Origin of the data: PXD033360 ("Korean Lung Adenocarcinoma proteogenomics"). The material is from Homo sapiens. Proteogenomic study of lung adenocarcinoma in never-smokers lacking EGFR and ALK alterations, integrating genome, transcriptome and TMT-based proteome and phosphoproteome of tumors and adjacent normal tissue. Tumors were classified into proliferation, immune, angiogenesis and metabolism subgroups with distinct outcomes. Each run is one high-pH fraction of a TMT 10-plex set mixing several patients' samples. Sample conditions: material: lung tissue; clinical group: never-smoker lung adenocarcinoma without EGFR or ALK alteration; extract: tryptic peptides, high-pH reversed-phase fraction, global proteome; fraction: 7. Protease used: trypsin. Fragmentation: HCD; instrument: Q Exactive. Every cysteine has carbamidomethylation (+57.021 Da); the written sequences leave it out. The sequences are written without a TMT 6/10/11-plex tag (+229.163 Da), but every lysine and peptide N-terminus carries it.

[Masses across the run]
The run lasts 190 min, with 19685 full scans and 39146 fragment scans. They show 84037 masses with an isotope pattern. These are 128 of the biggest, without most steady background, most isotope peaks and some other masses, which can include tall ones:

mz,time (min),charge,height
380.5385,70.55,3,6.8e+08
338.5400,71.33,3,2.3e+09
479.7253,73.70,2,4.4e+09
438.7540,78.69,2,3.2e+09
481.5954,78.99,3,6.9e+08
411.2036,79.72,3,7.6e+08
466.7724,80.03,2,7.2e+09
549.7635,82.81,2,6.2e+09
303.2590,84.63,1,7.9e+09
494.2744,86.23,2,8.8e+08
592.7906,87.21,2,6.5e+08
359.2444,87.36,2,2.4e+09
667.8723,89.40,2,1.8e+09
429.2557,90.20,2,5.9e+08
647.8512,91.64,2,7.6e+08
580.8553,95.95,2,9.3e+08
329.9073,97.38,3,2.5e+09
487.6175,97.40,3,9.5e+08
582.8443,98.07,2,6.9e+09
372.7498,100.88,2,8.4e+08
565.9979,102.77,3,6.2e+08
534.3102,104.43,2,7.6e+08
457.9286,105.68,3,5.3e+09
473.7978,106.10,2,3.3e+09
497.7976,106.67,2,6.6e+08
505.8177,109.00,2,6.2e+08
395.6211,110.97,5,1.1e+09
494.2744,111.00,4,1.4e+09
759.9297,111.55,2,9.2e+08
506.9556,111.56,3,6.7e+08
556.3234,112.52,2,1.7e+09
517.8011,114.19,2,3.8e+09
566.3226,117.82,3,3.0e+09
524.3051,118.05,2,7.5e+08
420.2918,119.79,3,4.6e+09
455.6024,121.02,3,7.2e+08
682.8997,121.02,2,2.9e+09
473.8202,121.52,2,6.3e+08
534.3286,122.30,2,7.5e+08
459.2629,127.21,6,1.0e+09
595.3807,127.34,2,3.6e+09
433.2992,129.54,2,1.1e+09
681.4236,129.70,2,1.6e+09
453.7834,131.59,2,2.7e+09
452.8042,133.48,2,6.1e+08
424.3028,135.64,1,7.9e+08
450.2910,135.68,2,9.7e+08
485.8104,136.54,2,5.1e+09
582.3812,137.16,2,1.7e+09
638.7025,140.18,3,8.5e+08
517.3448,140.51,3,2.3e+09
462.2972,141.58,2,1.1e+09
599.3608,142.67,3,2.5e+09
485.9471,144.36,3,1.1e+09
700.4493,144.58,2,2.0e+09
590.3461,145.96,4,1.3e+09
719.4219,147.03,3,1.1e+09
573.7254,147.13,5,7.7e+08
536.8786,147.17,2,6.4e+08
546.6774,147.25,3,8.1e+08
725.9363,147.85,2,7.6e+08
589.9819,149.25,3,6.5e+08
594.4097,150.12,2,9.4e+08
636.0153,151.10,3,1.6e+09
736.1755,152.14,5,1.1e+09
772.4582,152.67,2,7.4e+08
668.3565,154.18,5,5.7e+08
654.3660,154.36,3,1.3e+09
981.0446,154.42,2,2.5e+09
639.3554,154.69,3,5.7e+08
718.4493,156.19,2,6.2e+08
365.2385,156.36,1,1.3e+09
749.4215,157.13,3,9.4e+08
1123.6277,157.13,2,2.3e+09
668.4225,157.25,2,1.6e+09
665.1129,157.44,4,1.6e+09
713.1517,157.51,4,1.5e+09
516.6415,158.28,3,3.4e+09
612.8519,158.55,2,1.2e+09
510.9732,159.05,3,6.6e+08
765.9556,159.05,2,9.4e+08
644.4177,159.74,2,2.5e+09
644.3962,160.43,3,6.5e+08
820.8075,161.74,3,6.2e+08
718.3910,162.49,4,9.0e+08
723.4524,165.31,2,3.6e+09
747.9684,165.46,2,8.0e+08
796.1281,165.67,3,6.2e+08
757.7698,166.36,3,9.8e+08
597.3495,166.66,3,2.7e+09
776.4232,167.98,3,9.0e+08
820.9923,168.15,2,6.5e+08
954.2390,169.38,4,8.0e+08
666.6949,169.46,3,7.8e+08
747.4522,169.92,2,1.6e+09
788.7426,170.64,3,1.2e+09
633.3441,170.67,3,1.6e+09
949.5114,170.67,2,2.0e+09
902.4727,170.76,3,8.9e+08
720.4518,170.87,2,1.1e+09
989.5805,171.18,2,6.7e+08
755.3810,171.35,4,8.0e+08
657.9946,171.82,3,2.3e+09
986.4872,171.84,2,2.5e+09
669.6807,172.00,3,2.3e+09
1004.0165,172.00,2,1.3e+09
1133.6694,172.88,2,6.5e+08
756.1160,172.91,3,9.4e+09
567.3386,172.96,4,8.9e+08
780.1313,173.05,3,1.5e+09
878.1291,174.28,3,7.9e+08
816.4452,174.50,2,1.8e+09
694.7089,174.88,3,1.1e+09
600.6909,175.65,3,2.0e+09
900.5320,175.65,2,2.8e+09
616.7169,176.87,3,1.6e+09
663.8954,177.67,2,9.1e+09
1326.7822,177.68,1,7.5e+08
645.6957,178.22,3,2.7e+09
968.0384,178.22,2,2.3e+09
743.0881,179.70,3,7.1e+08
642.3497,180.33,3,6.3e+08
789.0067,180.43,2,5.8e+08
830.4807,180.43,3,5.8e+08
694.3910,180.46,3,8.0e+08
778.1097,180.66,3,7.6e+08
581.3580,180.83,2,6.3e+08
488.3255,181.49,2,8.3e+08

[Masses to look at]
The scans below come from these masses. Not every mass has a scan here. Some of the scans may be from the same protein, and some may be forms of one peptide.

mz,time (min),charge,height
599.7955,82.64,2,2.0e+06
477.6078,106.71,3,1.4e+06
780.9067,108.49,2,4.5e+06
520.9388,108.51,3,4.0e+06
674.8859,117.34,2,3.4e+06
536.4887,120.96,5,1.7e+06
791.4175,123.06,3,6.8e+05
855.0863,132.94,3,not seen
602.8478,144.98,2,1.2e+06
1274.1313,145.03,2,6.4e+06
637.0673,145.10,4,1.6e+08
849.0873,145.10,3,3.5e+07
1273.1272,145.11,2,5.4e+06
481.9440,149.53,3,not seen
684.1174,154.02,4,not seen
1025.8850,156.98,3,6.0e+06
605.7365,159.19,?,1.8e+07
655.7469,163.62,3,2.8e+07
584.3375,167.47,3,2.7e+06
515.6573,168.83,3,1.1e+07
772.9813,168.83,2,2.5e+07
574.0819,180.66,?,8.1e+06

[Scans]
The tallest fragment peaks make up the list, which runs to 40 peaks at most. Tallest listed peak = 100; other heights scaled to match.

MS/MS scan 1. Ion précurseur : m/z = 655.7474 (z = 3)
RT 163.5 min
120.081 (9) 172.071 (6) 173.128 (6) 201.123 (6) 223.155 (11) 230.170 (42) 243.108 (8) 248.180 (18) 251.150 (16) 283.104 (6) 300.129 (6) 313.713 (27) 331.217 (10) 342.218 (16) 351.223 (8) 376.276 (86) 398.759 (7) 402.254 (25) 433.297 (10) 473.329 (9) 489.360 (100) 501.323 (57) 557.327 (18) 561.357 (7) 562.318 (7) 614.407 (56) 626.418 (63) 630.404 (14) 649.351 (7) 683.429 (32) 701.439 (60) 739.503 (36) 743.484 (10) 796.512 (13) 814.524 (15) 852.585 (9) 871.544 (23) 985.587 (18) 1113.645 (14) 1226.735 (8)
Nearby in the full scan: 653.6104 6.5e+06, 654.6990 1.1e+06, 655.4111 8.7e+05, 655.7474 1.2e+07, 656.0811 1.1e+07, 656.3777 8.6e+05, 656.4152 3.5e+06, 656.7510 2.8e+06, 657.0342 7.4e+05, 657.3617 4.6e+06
Interpretation: TAVISIGNQLLHLK
Certainty: high
Runners-up: none close
From: Nesprin-2 (SYNE2, Q8WXH0)
Fragment annotation: 172.071 (internal GN) | 173.128 (internal IS-CO) | 201.123 (internal IS) | 223.155 (internal LH-CO) | 230.170 (whole tag) | 243.108 (internal NQ) | 251.150 (internal LH) | 300.129 (internal GNQ) | 313.713 (y3^2+) | 331.217 (b1) | 376.276 (y1) | 402.254 (b2) | 473.329 (a3) | 489.360 (y2) | 501.323 (b3) | 614.407 (b4) | 626.418 (y3) | 683.429 (b5-H2O) | 701.439 (b5) | 739.503 (y4) | 796.512 (b6-H2O) | 814.524 (b6) | 852.585 (y5) | 871.544 (b7) | 985.587 (b8) | 1113.645 (b9) | 1226.735 (b10)

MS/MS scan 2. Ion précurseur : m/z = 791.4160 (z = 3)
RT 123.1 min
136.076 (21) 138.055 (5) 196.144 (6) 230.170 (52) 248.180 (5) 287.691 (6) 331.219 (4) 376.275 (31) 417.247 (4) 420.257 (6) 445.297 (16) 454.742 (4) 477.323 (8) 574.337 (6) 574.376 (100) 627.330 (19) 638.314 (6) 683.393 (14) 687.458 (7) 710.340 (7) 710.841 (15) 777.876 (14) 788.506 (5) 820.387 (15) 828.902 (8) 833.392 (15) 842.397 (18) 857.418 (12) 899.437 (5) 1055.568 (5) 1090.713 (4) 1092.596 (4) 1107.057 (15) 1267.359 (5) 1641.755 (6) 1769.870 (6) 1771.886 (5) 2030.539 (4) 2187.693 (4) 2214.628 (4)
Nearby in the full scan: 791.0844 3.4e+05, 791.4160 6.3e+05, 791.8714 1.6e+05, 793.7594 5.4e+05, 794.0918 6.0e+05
Interpretation: TEEREIQCSGYTLPTK isolated at M+2
Certainty: high
Runners-up: none close
From: Cartilage intermediate layer protein 1 (CILP, O75339)
Fragment annotation: 136.076 (imm Y) | 230.170 (whole tag) | 287.691 (y3^2+) | 331.219 (b1) | 376.275 (y1) | 477.323 (y2) | 574.376 (y3) | 638.314 (b8^2+) | 687.458 (y4) | 710.340 (b10^2+) | 710.841 (b10^2+ 13C) | 788.506 (y5) | 833.392 (b12-H2O^2+) | 842.397 (b12^2+) | 857.418 (b5-NH3)

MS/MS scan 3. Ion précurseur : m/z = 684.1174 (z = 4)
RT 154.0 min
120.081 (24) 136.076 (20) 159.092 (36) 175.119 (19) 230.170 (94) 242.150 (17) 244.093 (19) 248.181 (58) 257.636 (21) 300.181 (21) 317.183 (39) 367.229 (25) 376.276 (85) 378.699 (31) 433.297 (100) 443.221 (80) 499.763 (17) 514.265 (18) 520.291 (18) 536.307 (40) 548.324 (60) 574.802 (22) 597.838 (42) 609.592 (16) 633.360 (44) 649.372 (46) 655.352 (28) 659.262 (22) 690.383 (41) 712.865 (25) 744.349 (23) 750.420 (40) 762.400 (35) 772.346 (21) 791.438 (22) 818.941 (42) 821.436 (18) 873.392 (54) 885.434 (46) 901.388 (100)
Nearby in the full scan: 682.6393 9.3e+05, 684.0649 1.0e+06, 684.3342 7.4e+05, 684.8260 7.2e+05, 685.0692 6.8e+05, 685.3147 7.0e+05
Interpretation: HM[Oxidation]IEEIVLVDDASERDFLK
Certainty: high
Runners-up: none close
From: Polypeptide N-acetylgalactosaminyltransferase 1 (GALNT1, Q10472)
Fragment annotation: 120.081 (imm F) | 230.170 (whole tag) | 257.636 (b2^2+) | 367.229 (b1) | 376.276 (y1) | 378.699 (b4^2+) | 443.221 (b5^2+) | 499.763 (b6^2+) | 514.265 (b2) | 597.838 (y8^2+) | 655.352 (y9^2+) | 712.865 (y10^2+) | 762.400 (y11^2+) | 818.941 (y12^2+) | 821.436 (b5-CH4SO) | 885.434 (b5)

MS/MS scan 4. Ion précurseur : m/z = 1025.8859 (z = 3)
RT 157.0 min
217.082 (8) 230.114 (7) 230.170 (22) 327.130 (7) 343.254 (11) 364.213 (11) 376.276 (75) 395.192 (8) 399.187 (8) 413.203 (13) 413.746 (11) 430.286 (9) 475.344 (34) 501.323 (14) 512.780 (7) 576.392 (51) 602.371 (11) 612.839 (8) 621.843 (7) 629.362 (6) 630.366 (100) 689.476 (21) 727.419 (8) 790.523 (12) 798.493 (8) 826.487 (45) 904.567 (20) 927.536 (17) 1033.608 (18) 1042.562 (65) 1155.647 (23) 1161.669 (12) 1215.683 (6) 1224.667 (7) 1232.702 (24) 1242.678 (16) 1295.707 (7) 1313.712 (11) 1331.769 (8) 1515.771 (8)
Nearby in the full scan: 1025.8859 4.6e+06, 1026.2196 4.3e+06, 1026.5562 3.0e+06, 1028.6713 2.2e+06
Interpretation: LSAEPVTDLSASDTQVAQENTLTVK
Certainty: high
Runners-up: none close
From: Nesprin-2 (SYNE2, Q8WXH0)
Fragment annotation: 217.082 (internal TD) | 230.114 (internal TQ) | 230.170 (whole tag) | 343.254 (b1) | 376.276 (y1) | 413.203 (internal PVTD) | 430.286 (b2) | 475.344 (y2) | 501.323 (b3) | 576.392 (y3) | 602.371 (a4) | 630.366 (b4) | 689.476 (y4) | 727.419 (b5) | 790.523 (y5) | 798.493 (a6) | 826.487 (b6) | 904.567 (y6) | 927.536 (b7) | 1033.608 (y7) | 1042.562 (b8) | 1155.647 (b9) | 1161.669 (y8) | 1215.683 (y9-NH3) | 1224.667 (b10-H2O) | 1232.702 (y9) | 1242.678 (b10) | 1295.707 (b11-H2O) | 1313.712 (b11) | 1331.769 (y10) | 1515.771 (b13)

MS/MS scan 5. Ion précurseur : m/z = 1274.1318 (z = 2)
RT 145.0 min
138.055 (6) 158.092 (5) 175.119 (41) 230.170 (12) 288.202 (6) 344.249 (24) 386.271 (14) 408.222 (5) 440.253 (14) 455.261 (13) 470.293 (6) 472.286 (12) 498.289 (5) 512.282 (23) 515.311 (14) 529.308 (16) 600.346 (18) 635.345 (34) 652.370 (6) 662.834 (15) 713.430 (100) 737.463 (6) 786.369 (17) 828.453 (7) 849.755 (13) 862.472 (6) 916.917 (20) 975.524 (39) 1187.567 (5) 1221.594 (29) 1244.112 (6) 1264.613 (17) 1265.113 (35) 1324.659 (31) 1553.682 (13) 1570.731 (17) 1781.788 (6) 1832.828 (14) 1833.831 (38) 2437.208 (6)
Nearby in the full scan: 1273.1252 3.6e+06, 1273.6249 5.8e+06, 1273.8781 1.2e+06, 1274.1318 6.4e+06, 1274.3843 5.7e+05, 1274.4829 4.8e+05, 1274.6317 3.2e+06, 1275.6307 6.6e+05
Interpretation: REHINLGCDMDFDIAGPSIR isolated at M+2
Certainty: high
Runners-up: none close
From: Non-selective voltage-gated ion channel VDAC1 (VDAC1, P21796)
Fragment annotation: 158.092 (y1-NH3) | 175.119 (y1) | 230.170 (whole tag) | 288.202 (y2) | 386.271 (b1) | 455.261 (y4-NH3) | 472.286 (y4) | 498.289 (b2-NH3) | 512.282 (y5-NH3) | 515.311 (b2) | 529.308 (y5) | 600.346 (y6) | 635.345 (b3-NH3) | 652.370 (b3) | 713.430 (y7) | 828.453 (y8) | 862.472 (b5-NH3) | 916.917 (b13^2+) | 975.524 (y9) | 1221.594 (y11) | 1264.613 (precursor-NH3^2+) | 1265.113 (precursor-NH3^2+ 13C) | 1324.659 (b9) | 1553.682 (y14) | 1570.731 (b11) | 1832.828 (b13) | 1833.831 (b13 13C)

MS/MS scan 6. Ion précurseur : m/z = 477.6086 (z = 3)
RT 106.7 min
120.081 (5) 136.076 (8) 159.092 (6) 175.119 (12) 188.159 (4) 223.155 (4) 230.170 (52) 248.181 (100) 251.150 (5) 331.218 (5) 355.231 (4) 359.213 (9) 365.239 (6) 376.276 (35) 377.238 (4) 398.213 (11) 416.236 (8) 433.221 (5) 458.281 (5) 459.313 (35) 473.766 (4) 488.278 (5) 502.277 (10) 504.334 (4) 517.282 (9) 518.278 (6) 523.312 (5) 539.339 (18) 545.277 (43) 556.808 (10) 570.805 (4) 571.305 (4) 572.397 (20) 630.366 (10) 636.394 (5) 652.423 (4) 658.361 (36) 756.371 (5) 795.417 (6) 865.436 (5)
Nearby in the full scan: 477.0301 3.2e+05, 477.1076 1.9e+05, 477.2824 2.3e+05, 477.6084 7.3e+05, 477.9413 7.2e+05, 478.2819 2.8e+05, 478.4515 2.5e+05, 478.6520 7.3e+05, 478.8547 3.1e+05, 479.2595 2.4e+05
Interpretation: EGEIHLM[Oxidation]K
Certainty: high
Runners-up: none close
From: Nesprin-2 (SYNE2, Q8WXH0)
Fragment annotation: 230.170 (whole tag) | 331.218 (a1) | 359.213 (b1) | 376.276 (y1) | 398.213 (b5^2+) | 416.236 (b2) | 459.313 (y2-CH4SO) | 517.282 (a3) | 523.312 (y2) | 545.277 (b3) | 572.397 (y3-CH4SO) | 630.366 (a4) | 636.394 (y3) | 658.361 (b4) | 795.417 (b5)

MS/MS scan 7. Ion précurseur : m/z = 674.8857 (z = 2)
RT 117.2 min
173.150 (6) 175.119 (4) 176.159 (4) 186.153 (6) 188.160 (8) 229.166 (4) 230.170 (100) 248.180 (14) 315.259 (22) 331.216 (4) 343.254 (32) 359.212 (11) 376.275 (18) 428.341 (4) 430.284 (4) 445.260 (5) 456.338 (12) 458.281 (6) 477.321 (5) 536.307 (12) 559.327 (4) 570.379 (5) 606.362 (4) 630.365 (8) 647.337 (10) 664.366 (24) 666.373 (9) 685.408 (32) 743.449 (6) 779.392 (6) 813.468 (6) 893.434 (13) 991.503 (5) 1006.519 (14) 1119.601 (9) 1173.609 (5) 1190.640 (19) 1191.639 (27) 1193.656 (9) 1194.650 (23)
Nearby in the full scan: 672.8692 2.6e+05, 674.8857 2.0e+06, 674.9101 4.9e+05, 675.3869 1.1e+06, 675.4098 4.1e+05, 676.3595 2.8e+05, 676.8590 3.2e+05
Interpretation: LLNDQCK
Certainty: high
Runners-up: none close
From: Nesprin-2 (SYNE2, Q8WXH0)
Fragment annotation: 230.170 (whole tag) | 315.259 (a1) | 343.254 (b1) | 376.275 (y1) | 428.341 (a2) | 456.338 (b2) | 536.307 (y2) | 570.379 (b3) | 647.337 (y3-NH3) | 664.366 (y3) | 666.373 (precursor-NH3^2+) | 685.408 (b4) | 779.392 (y4) | 813.468 (b5) | 893.434 (y5) | 1006.519 (y6)
Probably mixed in: EVTAIETK (2+), giving 458.281 (b2) | 477.321 (y2) | 559.327 (b3) | 606.362 (y3) | 630.365 (b4) | 743.449 (b5)

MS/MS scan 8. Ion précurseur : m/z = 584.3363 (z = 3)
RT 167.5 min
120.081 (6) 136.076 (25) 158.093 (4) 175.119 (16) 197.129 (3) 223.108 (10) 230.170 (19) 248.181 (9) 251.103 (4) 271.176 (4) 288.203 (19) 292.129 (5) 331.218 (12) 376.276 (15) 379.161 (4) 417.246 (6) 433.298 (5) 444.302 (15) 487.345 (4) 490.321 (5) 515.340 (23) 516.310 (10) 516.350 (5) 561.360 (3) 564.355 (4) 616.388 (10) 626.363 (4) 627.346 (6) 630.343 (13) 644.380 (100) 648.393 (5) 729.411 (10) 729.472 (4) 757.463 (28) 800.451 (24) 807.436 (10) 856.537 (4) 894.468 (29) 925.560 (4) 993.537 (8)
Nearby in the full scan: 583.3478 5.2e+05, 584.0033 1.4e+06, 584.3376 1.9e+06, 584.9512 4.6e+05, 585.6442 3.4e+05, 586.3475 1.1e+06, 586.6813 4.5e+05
Interpretation: TIAEIVSYQVELR isolated at M+1
Certainty: high
Runners-up: none close
From: Nesprin-2 (SYNE2, Q8WXH0)
Fragment annotation: 136.076 (imm Y) | 158.093 (y1-NH3) | 175.119 (y1) | 223.108 (internal SY-CO) | 230.170 (whole tag) | 251.103 (internal SY) | 271.176 (y2-NH3) | 288.203 (y2) | 292.129 (internal YQ) | 331.218 (b1) | 379.161 (internal SYQ) | 417.246 (y3) | 444.302 (b2) | 487.345 (a3) | 515.340 (b3) | 516.310 (y4) | 616.388 (a4) | 627.346 (y5-NH3) | 644.380 (b4) | 729.472 (a5) | 757.463 (b5) | 807.436 (y6) | 856.537 (b6) | 894.468 (y7) | 925.560 (b7-H2O) | 993.537 (y8)

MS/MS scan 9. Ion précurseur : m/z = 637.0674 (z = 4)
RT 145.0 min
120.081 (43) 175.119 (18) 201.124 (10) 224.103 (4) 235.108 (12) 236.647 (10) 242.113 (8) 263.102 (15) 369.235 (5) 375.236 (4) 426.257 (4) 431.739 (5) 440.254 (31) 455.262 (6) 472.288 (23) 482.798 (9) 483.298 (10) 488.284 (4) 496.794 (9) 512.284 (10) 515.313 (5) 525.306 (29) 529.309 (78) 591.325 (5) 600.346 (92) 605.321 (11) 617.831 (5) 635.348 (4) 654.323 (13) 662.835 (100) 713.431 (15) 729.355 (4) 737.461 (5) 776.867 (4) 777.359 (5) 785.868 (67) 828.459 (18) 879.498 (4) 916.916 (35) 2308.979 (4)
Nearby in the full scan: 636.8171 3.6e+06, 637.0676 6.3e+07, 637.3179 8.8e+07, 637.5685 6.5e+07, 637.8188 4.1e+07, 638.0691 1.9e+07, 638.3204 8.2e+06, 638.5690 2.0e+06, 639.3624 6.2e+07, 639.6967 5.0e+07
Interpretation: REHINLGCDMDFDIAGPSIR
Certainty: high
Runners-up: none close
From: Non-selective voltage-gated ion channel VDAC1 (VDAC1, P21796)
Fragment annotation: 120.081 (imm F) | 175.119 (y1) | 201.124 (internal SI) | 224.103 (internal GPS-H2O) | 235.108 (internal DF-CO) | 236.647 (y4^2+) | 242.113 (internal GPS) | 263.102 (internal DF) | 375.236 (y3) | 431.739 (b5-NH3^2+) | 440.254 (b5^2+) | 455.262 (y4-NH3) | 472.288 (y4) | 488.284 (b6-NH3^2+) | 496.794 (b6^2+) | 512.284 (y5-NH3) | 515.313 (b2) | 525.306 (b7^2+) | 529.309 (y5) | 600.346 (y6) | 605.321 (b8^2+) | 635.348 (b3-NH3) | 654.323 (b9-NH3^2+) | 662.835 (b9^2+) | 713.431 (y7) | 776.867 (b11-H2O^2+) | 777.359 (b11-NH3^2+) | 785.868 (b11^2+) | 828.459 (y8) | 879.498 (b5) | 916.916 (b13^2+)

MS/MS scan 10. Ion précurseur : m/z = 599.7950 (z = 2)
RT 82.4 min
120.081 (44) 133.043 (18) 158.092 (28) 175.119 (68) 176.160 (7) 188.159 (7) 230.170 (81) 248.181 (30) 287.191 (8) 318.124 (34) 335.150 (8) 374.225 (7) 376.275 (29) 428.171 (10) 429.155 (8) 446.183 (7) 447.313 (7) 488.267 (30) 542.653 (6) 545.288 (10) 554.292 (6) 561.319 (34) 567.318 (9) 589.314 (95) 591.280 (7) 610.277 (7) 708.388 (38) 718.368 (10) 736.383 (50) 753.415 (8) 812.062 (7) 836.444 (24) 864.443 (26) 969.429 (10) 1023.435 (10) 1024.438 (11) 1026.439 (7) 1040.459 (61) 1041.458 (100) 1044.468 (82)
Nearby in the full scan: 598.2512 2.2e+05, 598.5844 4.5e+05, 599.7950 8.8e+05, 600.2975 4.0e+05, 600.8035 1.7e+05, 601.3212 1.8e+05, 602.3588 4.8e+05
Interpretation: GSNTFQCR
Certainty: high
Runners-up: none close
From: Nesprin-2 (SYNE2, Q8WXH0)
Fragment annotation: 120.081 (imm F) | 133.043 (imm C(cam)) | 158.092 (y1-NH3) | 175.119 (y1) | 230.170 (whole tag) | 287.191 (b1) | 318.124 (y2-NH3) | 335.150 (y2) | 374.225 (b2) | 446.183 (y3-NH3) | 488.267 (b3) | 561.319 (a4) | 589.314 (b4) | 591.280 (precursor-NH3^2+) | 610.277 (y4) | 708.388 (a5) | 718.368 (b5-H2O) | 736.383 (b5) | 836.444 (a6) | 864.443 (b6)

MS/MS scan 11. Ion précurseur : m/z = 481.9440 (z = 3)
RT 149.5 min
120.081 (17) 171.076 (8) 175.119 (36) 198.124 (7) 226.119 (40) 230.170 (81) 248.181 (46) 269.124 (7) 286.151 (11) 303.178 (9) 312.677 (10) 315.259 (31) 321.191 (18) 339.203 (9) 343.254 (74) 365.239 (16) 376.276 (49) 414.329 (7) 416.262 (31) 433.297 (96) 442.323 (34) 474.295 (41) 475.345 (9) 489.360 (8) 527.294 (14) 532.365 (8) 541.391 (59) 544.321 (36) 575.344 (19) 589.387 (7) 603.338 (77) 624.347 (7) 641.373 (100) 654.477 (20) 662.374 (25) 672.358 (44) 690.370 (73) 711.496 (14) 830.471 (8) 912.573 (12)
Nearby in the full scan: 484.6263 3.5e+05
Interpretation: IMESLPQIQR
Certainty: high
Runners-up: none close
From: Nesprin-2 (SYNE2, Q8WXH0)
Fragment annotation: 175.119 (y1) | 198.124 (internal PQ-CO) | 226.119 (internal PQ) | 230.170 (whole tag) | 286.151 (y2-NH3) | 303.178 (y2) | 312.677 (y5-NH3^2+) | 315.259 (a1) | 321.191 (y5^2+) | 339.203 (internal LPQ) | 343.254 (b1) | 416.262 (y3) | 474.295 (b2) | 527.294 (y4-NH3) | 544.321 (y4) | 575.344 (a3) | 603.338 (b3) | 624.347 (y5-NH3) | 641.373 (y5) | 662.374 (a4) | 672.358 (b4-H2O) | 690.370 (b4)
Probably mixed in: LVVLGSGGVGK (3+), giving 376.276 (y1) | 433.297 (y2) | 442.323 (b2) | 532.365 (y3) | 541.391 (b3) | 589.387 (y4) | 654.477 (b4) | 711.496 (b5) | 912.573 (b8)

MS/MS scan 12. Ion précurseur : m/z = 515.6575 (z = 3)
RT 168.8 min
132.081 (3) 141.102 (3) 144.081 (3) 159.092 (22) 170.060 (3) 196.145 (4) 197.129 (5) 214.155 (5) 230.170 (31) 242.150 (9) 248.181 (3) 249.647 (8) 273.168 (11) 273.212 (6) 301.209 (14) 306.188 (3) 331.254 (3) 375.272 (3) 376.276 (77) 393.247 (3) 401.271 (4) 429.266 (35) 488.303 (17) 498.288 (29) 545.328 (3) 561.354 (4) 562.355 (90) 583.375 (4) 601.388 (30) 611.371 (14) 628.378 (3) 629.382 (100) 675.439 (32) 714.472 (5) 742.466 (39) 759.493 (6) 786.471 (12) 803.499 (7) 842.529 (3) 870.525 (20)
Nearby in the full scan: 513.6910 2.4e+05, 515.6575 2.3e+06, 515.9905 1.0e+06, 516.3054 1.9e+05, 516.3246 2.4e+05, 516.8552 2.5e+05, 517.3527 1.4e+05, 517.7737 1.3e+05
Interpretation: AQSLLQLWK
Certainty: high
Runners-up: none close
From: Nesprin-2 (SYNE2, Q8WXH0)
Fragment annotation: 159.092 (imm W) | 214.155 (internal LQ-CO) | 230.170 (whole tag) | 242.150 (internal LQ) | 273.168 (y2-NH3^2+) | 273.212 (a1) | 301.209 (b1) | 376.276 (y1) | 401.271 (a2) | 429.266 (b2) | 488.303 (a3) | 498.288 (b3-H2O) | 545.328 (y2-NH3) | 562.355 (y2) | 601.388 (a4) | 611.371 (b4-H2O) | 629.382 (b4) | 675.439 (y3) | 714.472 (a5) | 742.466 (b5) | 786.471 (y4-NH3) | 803.499 (y4) | 842.529 (a6) | 870.525 (b6)

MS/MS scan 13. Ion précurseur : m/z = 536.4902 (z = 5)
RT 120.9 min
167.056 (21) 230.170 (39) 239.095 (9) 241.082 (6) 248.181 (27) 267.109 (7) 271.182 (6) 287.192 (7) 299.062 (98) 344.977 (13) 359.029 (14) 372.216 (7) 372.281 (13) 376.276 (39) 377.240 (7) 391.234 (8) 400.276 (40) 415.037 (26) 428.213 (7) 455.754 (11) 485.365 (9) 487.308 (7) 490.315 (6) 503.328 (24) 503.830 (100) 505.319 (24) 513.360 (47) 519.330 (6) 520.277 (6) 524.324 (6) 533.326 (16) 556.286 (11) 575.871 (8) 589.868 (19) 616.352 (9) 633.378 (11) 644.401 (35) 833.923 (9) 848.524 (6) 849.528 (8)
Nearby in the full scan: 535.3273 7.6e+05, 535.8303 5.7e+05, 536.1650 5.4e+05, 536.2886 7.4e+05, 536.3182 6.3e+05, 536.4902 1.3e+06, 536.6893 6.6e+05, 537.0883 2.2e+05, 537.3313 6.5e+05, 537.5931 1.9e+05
Interpretation: GLIMHEEENLDRLHQQEK isolated at M+1
Certainty: high
Runners-up: none close
From: Nesprin-2 (SYNE2, Q8WXH0)
Fragment annotation: 230.170 (whole tag) | 287.192 (b1) | 372.216 (y4-H2O^2+) | 372.281 (a2) | 376.276 (y1) | 391.234 (b5^2+) | 400.276 (b2) | 455.754 (b6^2+) | 485.365 (a3) | 487.308 (y2-H2O) | 505.319 (y2) | 513.360 (b3) | 520.277 (b7^2+) | 556.286 (b12^3+) | 616.352 (y3-NH3) | 633.378 (y3) | 644.401 (b4) | 833.923 (b12^2+)

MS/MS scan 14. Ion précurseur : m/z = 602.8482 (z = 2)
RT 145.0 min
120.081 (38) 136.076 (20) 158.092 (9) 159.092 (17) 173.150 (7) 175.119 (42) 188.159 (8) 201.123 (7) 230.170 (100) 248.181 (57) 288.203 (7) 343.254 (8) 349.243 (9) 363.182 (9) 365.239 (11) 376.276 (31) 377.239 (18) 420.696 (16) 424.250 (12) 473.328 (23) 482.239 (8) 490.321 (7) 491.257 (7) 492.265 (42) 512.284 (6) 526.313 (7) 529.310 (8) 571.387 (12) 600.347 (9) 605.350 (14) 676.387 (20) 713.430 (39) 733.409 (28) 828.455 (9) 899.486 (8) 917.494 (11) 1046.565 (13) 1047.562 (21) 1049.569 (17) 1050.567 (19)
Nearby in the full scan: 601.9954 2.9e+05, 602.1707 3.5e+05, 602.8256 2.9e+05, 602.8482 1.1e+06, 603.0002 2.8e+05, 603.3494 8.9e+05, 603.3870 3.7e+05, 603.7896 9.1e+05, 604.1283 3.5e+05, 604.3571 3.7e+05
Compared with scan 9, the neutral mass is about 1340.56 Da lighter. Shared peaks include scan 9's y1, y5, y6, y7 and y8.
Interpretation: FDIAGPSIR
Certainty: high
Runners-up: none close
From: Non-selective voltage-gated ion channel VDAC1 (VDAC1, P21796)
Fragment annotation: 120.081 (imm F) | 158.092 (y1-NH3) | 175.119 (y1) | 201.123 (internal SI) | 230.170 (whole tag) | 288.203 (y2) | 349.243 (a1) | 377.239 (b1) | 492.265 (b2) | 512.284 (y5-NH3) | 529.310 (y5) | 600.347 (y6) | 605.350 (b3) | 676.387 (b4) | 713.430 (y7) | 733.409 (b5) | 828.455 (y8) | 899.486 (b7-H2O) | 917.494 (b7)

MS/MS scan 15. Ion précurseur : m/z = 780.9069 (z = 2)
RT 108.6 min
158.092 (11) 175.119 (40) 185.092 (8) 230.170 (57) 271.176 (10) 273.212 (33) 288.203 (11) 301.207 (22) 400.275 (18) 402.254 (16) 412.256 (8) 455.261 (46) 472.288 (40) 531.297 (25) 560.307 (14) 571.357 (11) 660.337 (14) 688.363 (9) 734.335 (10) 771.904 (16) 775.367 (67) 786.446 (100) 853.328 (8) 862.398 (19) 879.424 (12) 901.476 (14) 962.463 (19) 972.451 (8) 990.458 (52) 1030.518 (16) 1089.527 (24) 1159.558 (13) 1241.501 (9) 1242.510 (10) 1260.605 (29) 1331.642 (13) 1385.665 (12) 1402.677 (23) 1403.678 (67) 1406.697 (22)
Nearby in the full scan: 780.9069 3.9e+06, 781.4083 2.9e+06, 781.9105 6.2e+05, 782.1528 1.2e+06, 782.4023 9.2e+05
Interpretation: ATEEDSQVPSIR
Certainty: high
Runners-up: none close
From: Polypeptide N-acetylgalactosaminyltransferase 1 (GALNT1, Q10472)
Fragment annotation: 158.092 (y1-NH3) | 175.119 (y1) | 185.092 (internal PS) | 230.170 (whole tag) | 271.176 (y2-NH3) | 273.212 (a1) | 288.203 (y2) | 301.207 (b1) | 402.254 (b2) | 455.261 (y4-NH3) | 472.288 (y4) | 531.297 (b3) | 571.357 (y5) | 660.337 (b4) | 771.904 (precursor-H2O^2+) | 775.367 (b5) | 786.446 (y7) | 862.398 (b6) | 901.476 (y8) | 962.463 (a7) | 972.451 (b7-H2O) | 990.458 (b7) | 1030.518 (y9) | 1089.527 (b8) | 1159.558 (y10) | 1260.605 (y11)

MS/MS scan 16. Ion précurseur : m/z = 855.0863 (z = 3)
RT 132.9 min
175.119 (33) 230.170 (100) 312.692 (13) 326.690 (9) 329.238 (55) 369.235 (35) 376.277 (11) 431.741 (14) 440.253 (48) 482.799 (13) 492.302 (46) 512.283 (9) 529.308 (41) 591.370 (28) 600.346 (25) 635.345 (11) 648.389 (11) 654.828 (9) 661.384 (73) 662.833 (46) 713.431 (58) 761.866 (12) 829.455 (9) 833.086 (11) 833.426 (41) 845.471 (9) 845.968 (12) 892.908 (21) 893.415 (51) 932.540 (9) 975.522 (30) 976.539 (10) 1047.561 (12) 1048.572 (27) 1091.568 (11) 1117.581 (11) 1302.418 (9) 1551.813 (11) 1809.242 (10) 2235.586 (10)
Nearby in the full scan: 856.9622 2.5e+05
Interpretation: REHINLGCDM[Oxidation]DFDIAGPSIR isolated at M+2
Certainty: fairly high
Runners-up: none close
From: Non-selective voltage-gated ion channel VDAC1 (VDAC1, P21796)
Fragment annotation: 175.119 (y1) | 230.170 (whole tag) | 326.690 (b3^2+) | 431.741 (b5-NH3^2+) | 440.253 (b5^2+) | 512.283 (y5-NH3) | 529.308 (y5) | 600.346 (y6) | 635.345 (b3-NH3) | 662.833 (b9^2+) | 713.431 (y7) | 833.086 (precursor-CH4SO^3+) | 833.426 (precursor-CH4SO^3+ 13C) | 975.522 (y9)

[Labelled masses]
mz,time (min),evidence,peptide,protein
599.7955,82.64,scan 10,GSNTFQCR,SYNE2
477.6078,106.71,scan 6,EGEIHLM[Oxidation]K,SYNE2
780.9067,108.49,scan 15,ATEEDSQVPSIR,GALNT1
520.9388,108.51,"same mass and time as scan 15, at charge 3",ATEEDSQVPSIR,GALNT1
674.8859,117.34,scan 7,LLNDQCK,SYNE2
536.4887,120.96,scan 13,GLIMHEEENLDRLHQQEK isolated at M+1,SYNE2
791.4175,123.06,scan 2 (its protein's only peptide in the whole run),TEEREIQCSGYTLPTK isolated at M+2,CILP (rests on one peptide)
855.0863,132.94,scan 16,REHINLGCDM[Oxidation]DFDIAGPSIR isolated at M+2,VDAC1
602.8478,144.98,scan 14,FDIAGPSIR,VDAC1
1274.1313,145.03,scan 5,REHINLGCDMDFDIAGPSIR isolated at M+2,VDAC1
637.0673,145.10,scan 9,REHINLGCDMDFDIAGPSIR,VDAC1
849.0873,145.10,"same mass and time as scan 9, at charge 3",REHINLGCDMDFDIAGPSIR,VDAC1
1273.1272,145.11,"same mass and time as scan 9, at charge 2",REHINLGCDMDFDIAGPSIR,VDAC1
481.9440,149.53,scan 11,IMESLPQIQR,SYNE2
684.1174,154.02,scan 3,HM[Oxidation]IEEIVLVDDASERDFLK,GALNT1
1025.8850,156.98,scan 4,LSAEPVTDLSASDTQVAQENTLTVK,SYNE2
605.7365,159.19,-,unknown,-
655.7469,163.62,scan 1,TAVISIGNQLLHLK,SYNE2
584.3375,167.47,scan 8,TIAEIVSYQVELR isolated at M+1,SYNE2
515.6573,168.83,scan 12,AQSLLQLWK,SYNE2
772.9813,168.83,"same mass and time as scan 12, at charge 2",AQSLLQLWK,SYNE2
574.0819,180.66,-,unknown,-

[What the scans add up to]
- Scans 1, 4, 6, 7, 8, 10, 11, 12 and 13: 9 peptides of Nesprin-2 (SYNE2, Q8WXH0). These scans cover residues 84-91, 1337-1361, 1364-1371, 1839-1845, 3878-3887, 3943-3955, 5006-5019, 5380-5388 and 5511-5528 of its 6885 residues.
- Scans 3 and 15: 2 peptides of Polypeptide N-acetylgalactosaminyltransferase 1 (GALNT1, Q10472). These scans cover residues 146-164 and 527-538 of its 559 residues.
- Scans 5, 9, 14 and 16: 2 peptides of Non-selective voltage-gated ion channel VDAC1 (VDAC1, P21796). These scans cover residues 120-139 of its 283 residues.